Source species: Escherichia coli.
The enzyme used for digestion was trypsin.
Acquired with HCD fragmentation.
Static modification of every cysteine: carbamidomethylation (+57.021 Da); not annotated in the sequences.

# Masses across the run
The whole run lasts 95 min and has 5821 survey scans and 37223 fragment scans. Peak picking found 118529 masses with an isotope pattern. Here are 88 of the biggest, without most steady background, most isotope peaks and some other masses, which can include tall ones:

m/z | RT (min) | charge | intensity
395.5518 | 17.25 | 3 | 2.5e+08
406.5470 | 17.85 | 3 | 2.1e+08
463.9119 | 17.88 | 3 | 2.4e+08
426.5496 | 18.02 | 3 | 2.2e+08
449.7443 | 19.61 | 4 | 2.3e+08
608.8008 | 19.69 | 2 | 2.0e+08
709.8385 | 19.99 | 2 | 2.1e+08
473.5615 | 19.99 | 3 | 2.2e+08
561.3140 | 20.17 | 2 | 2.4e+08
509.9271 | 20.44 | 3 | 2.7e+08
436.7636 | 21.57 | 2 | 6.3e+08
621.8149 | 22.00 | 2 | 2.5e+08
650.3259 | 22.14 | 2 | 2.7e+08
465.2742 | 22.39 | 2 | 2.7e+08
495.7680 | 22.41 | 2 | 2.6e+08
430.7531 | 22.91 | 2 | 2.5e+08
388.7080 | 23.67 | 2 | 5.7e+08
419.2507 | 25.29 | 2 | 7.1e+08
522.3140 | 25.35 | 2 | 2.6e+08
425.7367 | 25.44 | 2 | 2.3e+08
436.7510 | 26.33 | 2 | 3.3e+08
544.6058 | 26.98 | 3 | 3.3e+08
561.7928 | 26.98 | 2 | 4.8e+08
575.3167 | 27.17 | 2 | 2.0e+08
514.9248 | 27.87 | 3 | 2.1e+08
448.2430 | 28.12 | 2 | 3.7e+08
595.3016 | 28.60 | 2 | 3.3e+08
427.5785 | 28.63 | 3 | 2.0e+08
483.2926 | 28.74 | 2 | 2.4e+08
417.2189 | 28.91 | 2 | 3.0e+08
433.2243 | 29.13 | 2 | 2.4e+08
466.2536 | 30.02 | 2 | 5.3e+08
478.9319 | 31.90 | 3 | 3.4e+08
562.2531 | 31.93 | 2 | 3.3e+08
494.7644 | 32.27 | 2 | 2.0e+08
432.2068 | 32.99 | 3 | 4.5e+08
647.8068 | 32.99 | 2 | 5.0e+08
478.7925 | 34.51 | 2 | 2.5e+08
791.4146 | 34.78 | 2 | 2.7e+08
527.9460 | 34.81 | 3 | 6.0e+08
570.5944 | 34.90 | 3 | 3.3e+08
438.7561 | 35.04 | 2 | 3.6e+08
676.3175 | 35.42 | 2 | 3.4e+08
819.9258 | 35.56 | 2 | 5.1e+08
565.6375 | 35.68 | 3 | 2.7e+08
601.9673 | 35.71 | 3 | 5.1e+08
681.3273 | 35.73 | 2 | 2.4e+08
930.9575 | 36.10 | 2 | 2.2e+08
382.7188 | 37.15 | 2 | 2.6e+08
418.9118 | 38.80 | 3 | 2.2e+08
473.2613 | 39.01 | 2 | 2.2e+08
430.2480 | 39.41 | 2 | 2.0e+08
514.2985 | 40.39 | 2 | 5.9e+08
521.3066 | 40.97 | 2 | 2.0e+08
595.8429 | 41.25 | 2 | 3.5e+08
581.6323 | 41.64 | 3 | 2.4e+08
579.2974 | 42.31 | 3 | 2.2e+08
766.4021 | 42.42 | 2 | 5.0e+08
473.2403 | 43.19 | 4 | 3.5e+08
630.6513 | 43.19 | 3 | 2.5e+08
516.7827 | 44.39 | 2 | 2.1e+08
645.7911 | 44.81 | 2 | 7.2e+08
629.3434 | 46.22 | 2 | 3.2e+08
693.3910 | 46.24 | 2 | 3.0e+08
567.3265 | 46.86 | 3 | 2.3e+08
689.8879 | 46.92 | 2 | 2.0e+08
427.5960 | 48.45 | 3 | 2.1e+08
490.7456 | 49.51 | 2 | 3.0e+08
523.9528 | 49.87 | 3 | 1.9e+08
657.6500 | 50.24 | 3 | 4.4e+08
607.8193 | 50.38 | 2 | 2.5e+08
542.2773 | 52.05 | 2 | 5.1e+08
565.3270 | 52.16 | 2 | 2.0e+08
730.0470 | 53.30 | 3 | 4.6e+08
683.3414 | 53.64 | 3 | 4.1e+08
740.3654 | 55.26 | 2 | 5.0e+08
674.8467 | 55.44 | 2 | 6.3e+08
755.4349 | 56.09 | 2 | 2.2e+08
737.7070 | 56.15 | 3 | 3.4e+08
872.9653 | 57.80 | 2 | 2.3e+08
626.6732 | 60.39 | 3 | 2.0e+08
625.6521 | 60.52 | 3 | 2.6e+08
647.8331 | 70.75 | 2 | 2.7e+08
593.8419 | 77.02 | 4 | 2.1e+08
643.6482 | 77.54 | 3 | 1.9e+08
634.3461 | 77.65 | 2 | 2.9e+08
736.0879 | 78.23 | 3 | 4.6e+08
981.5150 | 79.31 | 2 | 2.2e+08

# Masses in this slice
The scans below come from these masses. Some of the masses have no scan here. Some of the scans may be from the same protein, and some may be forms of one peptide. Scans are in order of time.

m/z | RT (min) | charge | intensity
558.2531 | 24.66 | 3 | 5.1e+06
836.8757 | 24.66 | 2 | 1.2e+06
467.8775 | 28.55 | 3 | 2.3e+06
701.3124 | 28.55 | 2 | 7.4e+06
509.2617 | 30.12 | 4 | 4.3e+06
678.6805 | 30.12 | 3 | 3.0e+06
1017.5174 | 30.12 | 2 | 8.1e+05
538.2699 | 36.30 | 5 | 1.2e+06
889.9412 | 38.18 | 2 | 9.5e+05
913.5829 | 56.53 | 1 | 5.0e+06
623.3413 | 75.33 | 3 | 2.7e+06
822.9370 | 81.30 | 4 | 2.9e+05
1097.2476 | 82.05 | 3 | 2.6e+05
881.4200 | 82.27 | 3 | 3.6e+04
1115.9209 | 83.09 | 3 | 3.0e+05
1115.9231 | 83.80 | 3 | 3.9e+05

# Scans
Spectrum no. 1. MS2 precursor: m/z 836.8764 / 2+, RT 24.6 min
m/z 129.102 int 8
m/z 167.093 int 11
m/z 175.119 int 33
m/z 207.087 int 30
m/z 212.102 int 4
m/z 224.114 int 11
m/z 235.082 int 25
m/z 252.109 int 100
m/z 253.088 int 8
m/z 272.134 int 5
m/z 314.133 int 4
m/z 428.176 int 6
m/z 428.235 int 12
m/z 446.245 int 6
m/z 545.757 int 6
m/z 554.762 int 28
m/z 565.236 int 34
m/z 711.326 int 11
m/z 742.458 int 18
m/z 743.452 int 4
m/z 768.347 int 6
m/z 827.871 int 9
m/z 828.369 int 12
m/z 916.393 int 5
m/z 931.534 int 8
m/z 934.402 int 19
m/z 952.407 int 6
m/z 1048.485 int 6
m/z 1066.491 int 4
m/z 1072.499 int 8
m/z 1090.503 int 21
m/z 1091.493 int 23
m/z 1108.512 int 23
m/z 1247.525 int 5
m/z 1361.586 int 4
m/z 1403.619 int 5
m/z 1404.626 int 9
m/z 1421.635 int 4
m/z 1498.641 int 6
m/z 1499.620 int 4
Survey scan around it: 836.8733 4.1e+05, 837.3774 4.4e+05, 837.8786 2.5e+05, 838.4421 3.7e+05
Peptide matches:
- HNPTDPTWYDRDR	90%
Ion assignments: 175.119 is y_1, 446.245 is y_3, 1108.512 is y_8, 554.762 is y_8 2+, 1421.635 is y_11, 711.326 is y_11 2+, 768.347 is y_12 2+, 252.109 is b_2, 565.236 is b_5, 1498.641 is b_12, 272.134 is y_2-H2O, 428.235 is y_3-H2O, 1090.503 is y_8-H2O, 1091.493 is y_8-NH3, 545.757 is y_8-H2O 2+, 1404.626 is y_11-NH3, 235.082 is b_2-NH3, 224.114 is a_2, 827.871 is precursor-H2O 2+, 828.369 is precursor-NH3 2+, 212.102 is int. NP, 314.133 is int. PTD, 428.176 is int. NPTD

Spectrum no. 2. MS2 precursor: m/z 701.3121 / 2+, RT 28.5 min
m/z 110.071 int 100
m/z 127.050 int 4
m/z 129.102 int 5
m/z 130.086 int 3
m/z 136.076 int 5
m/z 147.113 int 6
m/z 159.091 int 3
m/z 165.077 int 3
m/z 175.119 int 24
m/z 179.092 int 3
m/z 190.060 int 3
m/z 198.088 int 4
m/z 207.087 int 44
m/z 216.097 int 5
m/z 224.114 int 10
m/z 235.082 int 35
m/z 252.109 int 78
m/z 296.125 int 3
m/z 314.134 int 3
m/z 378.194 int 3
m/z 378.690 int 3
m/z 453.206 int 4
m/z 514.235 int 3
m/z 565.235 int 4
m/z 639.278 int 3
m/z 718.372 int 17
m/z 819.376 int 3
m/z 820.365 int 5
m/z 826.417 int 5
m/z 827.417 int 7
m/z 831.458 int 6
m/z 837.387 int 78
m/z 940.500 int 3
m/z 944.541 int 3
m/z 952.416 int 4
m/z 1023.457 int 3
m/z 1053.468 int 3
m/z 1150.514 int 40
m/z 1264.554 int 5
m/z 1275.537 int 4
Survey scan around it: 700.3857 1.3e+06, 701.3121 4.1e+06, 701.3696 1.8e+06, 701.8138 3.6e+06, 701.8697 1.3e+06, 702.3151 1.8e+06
Relative to scan 1, the neutral mass is about 271.13 Da lighter. Shared peaks include scan 1's b_2, b_5 and y_1. Shifted by that mass: scan 1's y_8 to 837.387 (y_6 here), y_11 to 1150.514 (y_9 here).
Peptide matches:
- HNPTDPTWYDR	99%
Ion assignments: 175.119 is y_1, 453.206 is y_3, 837.387 is y_6, 952.416 is y_7, 1053.468 is y_8, 1150.514 is y_9, 1264.554 is y_10, 252.109 is b_2, 565.235 is b_5, 819.376 is y_6-H2O, 820.365 is y_6-NH3, 235.082 is b_2-NH3, 224.114 is a_2, 296.125 is int. PTD-H2O, 314.134 is int. PTD, 110.071 is imm H, 136.076 is imm Y, 159.091 is imm W
Probable second peptide in the scan: GASQNIIPSSTGAAK/2 at m/z 701.37, with 147.113 is y_1, 216.097 is b_3, 718.372 is y_8, 831.458 is y_9, 944.541 is y_10

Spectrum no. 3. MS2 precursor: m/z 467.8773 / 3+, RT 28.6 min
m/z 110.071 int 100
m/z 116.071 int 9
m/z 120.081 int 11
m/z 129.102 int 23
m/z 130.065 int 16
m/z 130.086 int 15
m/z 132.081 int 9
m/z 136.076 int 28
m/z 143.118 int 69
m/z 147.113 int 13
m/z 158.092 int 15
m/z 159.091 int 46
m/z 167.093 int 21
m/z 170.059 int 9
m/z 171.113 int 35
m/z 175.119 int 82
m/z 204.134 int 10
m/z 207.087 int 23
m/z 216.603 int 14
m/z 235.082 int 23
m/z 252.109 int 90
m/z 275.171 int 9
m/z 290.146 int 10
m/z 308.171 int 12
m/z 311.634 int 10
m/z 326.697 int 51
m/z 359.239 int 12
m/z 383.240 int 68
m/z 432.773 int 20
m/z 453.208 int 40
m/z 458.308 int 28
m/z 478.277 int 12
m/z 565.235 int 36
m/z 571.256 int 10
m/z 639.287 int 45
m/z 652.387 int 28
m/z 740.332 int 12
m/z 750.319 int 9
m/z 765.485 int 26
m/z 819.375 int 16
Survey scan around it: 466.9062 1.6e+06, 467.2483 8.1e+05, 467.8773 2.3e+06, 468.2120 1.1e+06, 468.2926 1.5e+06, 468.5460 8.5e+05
The same neutral mass as scan 2, in a different charge state and at about the same time. Shared peaks include that scan's b_2, b_5, y_1 and y_3.
Peptide matches:
- HNPTDPTWYDR	99%
Ion assignments: 175.119 is y_1, 290.146 is y_2, 453.208 is y_3, 639.287 is y_4, 740.332 is y_5, 252.109 is b_2, 565.235 is b_5, 158.092 is y_1-NH3, 311.634 is y_4-NH3 2+, 819.375 is y_6-H2O, 235.082 is b_2-NH3, 216.603 is b_4-H2O 2+, 110.071 is imm H, 136.076 is imm Y, 159.091 is imm W

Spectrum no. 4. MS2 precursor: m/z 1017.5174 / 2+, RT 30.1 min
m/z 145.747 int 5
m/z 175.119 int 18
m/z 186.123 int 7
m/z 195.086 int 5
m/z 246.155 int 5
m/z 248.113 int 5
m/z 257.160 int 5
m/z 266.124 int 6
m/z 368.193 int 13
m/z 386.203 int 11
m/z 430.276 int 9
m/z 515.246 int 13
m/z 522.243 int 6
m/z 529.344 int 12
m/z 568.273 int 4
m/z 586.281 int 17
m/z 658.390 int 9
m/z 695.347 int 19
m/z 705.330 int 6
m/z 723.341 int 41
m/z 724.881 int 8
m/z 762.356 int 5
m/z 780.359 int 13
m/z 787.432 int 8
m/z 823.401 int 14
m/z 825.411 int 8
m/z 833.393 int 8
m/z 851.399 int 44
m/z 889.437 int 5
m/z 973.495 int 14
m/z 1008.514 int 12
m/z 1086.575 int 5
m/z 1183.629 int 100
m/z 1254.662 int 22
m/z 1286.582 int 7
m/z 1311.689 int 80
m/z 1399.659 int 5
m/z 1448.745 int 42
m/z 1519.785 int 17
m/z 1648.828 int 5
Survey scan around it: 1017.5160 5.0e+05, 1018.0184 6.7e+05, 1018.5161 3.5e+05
Peptide matches:
- AGKEEAHGAPLGEEEVALAR	99%
Ion assignments: 175.119 is y_1, 246.155 is y_2, 430.276 is y_4, 529.344 is y_5, 658.390 is y_6, 787.432 is y_7, 973.495 is y_9, 1086.575 is y_10, 1183.629 is y_11, 1254.662 is y_12, 1311.689 is y_13, 1448.745 is y_14, 724.881 is y_14 2+, 1519.785 is y_15, 1648.828 is y_16, 889.437 is y_17 2+, 257.160 is b_3, 386.203 is b_4, 515.246 is b_5, 586.281 is b_6, 723.341 is b_7, 780.359 is b_8, 851.399 is b_9, 368.193 is b_4-H2O, 568.273 is b_6-H2O, 705.330 is b_7-H2O, 762.356 is b_8-H2O, 833.393 is b_9-H2O, 695.347 is a_7, 823.401 is a_9, 1008.514 is precursor-H2O 2+, 186.123 is int. GK, 195.086 is int. HG, 266.124 is int. AHG

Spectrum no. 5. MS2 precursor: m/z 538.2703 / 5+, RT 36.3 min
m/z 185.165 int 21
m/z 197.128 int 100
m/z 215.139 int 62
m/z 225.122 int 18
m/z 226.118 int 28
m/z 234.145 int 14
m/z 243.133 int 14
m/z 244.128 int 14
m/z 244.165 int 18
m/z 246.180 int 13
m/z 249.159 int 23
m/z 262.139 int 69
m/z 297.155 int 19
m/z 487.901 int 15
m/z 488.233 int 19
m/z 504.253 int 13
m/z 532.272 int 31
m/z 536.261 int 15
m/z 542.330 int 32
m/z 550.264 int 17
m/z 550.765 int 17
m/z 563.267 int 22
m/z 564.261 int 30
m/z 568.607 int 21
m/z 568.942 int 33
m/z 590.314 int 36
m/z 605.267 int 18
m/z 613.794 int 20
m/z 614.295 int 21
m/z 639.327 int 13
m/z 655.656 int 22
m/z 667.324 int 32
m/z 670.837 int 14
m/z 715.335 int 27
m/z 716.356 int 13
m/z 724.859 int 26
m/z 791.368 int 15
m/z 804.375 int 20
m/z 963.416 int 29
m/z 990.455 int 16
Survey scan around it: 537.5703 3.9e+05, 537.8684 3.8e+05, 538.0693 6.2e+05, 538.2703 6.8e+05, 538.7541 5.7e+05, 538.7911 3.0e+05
Peptide matches:
- RFEAYHWHVIHEIDGHDPQAVK isolated at M+3	90%
Ion assignments: 246.180 is y_2, 542.330 is y_5, 504.253 is b_4, 667.324 is b_5, 804.375 is b_6, 990.455 is b_7, 564.261 is b_8 2+, 613.794 is b_9 2+, 639.327 is a_5, 614.295 is b_9 2+ isotope

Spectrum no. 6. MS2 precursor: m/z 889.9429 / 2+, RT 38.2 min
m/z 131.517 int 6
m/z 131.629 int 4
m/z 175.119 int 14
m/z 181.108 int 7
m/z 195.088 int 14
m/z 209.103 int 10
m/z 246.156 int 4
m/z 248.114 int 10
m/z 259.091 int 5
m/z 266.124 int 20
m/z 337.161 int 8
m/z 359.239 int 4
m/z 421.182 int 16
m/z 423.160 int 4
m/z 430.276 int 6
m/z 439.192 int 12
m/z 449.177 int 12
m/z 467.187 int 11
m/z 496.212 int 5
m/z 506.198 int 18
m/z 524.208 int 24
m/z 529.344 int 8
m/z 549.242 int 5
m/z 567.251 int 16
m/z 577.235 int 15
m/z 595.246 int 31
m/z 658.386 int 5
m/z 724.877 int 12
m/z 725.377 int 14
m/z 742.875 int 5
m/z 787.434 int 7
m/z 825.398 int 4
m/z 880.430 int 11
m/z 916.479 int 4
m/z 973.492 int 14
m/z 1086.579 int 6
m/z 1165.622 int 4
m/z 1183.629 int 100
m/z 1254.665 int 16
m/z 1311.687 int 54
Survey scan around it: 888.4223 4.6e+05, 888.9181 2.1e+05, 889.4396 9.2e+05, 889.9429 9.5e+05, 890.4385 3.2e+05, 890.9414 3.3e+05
Peptide matches:
- EEAHGAPLGEEEVALAR isolated at M+1	99%
Ion assignments: 175.119 is y_1, 246.156 is y_2, 359.239 is y_3, 430.276 is y_4, 529.344 is y_5, 658.386 is y_6, 787.434 is y_7, 916.479 is y_8, 973.492 is y_9, 1086.579 is y_10, 1183.629 is y_11, 1254.665 is y_12, 1311.687 is y_13, 724.877 is y_14 2+, 259.091 is b_2, 467.187 is b_4, 524.208 is b_5, 595.246 is b_6, 1165.622 is y_11-H2O, 449.177 is b_4-H2O, 506.198 is b_5-H2O, 577.235 is b_6-H2O, 439.192 is a_4, 496.212 is a_5, 567.251 is a_6, 880.430 is precursor-H2O 2+, 181.108 is int. AH-CO, 195.088 is int. HG, 209.103 is int. AH, 266.124 is int. AHG, 337.161 is int. AHGA, 725.377 is y_14 2+ isotope

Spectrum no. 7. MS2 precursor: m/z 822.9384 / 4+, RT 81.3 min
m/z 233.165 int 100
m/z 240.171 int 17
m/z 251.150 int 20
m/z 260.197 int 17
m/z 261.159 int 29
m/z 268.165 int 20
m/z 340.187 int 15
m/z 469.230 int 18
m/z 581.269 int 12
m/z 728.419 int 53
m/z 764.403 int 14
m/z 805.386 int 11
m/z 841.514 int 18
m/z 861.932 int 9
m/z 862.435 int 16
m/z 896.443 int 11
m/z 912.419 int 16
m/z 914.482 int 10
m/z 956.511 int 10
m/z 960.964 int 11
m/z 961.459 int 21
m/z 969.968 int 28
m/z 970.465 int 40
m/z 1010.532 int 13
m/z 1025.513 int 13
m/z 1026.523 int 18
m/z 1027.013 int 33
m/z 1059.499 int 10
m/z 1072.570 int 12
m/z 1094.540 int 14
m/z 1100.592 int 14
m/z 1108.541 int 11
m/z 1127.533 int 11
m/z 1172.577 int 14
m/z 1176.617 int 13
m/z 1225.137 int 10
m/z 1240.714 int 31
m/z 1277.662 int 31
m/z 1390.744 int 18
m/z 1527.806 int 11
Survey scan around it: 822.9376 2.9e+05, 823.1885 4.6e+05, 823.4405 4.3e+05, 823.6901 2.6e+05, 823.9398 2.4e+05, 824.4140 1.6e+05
Peptide matches:
- FILSN(deam)GHASMLLYSLLHLTGYDLPLEELK	75%
Ion assignments: 260.197 is y_2, 728.419 is y_6, 1176.617 is y_10, 1277.662 is y_11, 1390.744 is y_12, 1527.806 is y_13, 764.403 is y_13 2+, 261.159 is b_2, 1059.499 is b_10, 1172.577 is b_11, 233.165 is a_2, 251.150 is int. LH, 340.187 is int. PLE, 469.230 is int. PLEE

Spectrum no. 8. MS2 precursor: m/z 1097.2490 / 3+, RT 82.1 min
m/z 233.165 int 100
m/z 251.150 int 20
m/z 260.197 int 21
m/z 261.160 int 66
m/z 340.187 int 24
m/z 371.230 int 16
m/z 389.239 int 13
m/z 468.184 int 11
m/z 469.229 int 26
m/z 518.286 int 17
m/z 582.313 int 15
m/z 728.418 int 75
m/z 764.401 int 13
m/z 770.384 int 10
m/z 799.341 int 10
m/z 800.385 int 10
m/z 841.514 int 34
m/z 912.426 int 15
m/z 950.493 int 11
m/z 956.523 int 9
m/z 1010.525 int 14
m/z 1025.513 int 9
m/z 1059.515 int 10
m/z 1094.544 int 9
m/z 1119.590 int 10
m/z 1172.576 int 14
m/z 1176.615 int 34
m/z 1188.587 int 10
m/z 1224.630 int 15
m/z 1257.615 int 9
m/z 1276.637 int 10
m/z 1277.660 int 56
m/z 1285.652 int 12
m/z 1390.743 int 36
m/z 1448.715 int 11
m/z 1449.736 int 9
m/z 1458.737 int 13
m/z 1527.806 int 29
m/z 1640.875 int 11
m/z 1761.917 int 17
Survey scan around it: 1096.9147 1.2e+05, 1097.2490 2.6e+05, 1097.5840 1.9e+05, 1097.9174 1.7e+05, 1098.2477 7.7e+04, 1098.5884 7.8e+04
Peptide matches:
- FILSN(deam)GHASMLLYSLLHLTGYDLPLEELK isolated at M+1	90%
Ion assignments: 260.197 is y_2, 389.239 is y_3, 518.286 is y_4, 728.418 is y_6, 841.514 is y_7, 956.523 is y_8, 1119.590 is y_9, 1176.615 is y_10, 1277.660 is y_11, 1390.743 is y_12, 1527.806 is y_13, 764.401 is y_13 2+, 1640.875 is y_14, 261.160 is b_2, 770.384 is b_7, 1172.576 is b_11, 1285.652 is b_12, 1448.715 is b_13, 1761.917 is b_16, 1224.630 is b_22 2+, 371.230 is y_3-H2O, 1449.736 is y_26-NH3 2+, 233.165 is a_2, 251.150 is int. LH, 340.187 is int. PLE, 469.229 is int. PLEE, 582.313 is int. PLEEL

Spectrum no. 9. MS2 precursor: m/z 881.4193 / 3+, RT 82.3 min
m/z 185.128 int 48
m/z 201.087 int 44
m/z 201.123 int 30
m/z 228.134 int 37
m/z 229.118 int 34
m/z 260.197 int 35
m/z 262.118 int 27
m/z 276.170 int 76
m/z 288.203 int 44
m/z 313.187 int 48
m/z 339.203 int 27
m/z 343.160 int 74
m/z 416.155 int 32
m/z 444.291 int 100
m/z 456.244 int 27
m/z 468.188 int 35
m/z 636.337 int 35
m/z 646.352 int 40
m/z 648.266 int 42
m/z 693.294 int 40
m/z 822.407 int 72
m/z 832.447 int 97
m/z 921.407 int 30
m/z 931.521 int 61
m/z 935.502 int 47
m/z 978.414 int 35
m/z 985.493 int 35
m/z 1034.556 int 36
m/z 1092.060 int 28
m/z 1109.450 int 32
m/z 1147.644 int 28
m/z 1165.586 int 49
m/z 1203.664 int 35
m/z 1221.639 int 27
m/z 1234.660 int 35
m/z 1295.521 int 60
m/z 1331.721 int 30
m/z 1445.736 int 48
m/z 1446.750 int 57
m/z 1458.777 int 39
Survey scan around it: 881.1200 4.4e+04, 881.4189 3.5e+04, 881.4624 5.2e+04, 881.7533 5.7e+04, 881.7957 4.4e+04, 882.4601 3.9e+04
Peptide matches:
- AN(deam)SGHPGAPMGMADIAEVLWNDFLK	85%
Ion assignments: 260.197 is y_2, 636.337 is y_5, 822.407 is y_6, 935.502 is y_7, 1034.556 is y_8, 1234.660 is y_10, 468.188 is b_5, 693.294 is b_8, 978.414 is b_11, 1109.450 is b_12, 1295.521 is b_14, 648.266 is b_14 2+, 1445.736 is y_12-NH3, 416.155 is int. WND, 1446.750 is y_12-NH3 isotope

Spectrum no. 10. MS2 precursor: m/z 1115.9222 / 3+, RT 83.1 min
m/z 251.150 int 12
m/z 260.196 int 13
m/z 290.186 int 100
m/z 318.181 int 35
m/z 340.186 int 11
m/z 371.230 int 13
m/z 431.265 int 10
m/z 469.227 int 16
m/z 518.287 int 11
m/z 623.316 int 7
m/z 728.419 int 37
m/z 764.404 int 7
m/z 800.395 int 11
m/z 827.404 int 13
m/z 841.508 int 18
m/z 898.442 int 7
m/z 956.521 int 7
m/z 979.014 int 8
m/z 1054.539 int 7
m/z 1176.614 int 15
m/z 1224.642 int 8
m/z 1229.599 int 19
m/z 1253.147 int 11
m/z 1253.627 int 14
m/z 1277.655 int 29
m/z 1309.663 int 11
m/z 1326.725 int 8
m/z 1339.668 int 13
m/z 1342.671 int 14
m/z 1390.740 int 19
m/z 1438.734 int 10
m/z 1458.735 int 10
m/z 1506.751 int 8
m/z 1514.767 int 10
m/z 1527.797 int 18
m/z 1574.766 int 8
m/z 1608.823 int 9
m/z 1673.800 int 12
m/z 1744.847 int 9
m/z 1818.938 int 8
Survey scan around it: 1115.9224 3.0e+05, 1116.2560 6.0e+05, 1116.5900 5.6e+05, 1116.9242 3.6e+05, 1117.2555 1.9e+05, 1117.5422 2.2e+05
Peptide matches: unknown

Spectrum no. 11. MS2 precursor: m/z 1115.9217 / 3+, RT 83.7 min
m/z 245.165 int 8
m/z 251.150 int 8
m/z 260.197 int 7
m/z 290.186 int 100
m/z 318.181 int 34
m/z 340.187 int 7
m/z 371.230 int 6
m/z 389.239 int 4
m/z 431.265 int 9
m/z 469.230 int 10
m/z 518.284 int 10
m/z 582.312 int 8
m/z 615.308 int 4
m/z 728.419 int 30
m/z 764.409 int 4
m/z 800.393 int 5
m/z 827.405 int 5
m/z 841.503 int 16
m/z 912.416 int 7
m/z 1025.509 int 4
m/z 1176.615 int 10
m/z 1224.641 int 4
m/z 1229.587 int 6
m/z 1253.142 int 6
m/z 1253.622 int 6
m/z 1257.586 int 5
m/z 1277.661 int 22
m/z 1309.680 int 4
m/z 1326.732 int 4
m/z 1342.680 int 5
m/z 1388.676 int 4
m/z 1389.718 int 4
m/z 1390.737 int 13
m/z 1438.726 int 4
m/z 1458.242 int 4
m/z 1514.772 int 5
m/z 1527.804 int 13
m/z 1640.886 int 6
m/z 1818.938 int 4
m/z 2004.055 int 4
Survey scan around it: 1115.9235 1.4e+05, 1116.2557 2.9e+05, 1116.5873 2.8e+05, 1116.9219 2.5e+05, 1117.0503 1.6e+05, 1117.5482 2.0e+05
Peptide matches: unidentified

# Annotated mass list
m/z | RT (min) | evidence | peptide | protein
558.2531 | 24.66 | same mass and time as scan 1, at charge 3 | HNPTDPTWYDRDR | tktB
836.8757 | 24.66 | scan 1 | HNPTDPTWYDRDR | tktB
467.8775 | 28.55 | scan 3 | HNPTDPTWYDR | tktB
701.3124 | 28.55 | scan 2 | HNPTDPTWYDR | tktB
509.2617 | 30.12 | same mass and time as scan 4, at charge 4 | AGKEEAHGAPLGEEEVALAR | tktB
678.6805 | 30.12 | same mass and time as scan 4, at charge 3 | AGKEEAHGAPLGEEEVALAR | tktB
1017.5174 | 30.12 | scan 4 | AGKEEAHGAPLGEEEVALAR | tktB
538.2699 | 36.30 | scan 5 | RFEAYHWHVIHEIDGHDPQAVK isolated at M+3 | tktB
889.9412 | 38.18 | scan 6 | EEAHGAPLGEEEVALAR isolated at M+1 | tktB
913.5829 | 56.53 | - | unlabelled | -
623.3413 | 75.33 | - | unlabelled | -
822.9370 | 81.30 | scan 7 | FILSN(deam)GHASMLLYSLLHLTGYDLPLEELK (uncertain) | tktB, if the peptide is right
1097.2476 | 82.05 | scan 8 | FILSN(deam)GHASMLLYSLLHLTGYDLPLEELK isolated at M+1 | tktB
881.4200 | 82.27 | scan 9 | AN(deam)SGHPGAPMGMADIAEVLWNDFLK | tktB
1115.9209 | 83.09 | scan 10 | unlabelled | -
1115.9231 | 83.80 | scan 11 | unlabelled | -

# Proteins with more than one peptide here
- Scans 1, 2, 3, 4, 5, 6, 8 and 9: 7 peptides of Transketolase 2 (tktB, P33570). These scans cover residues 21-87, 203-224 and 254-273 of its 667 residues. Scan 7 may belong here too.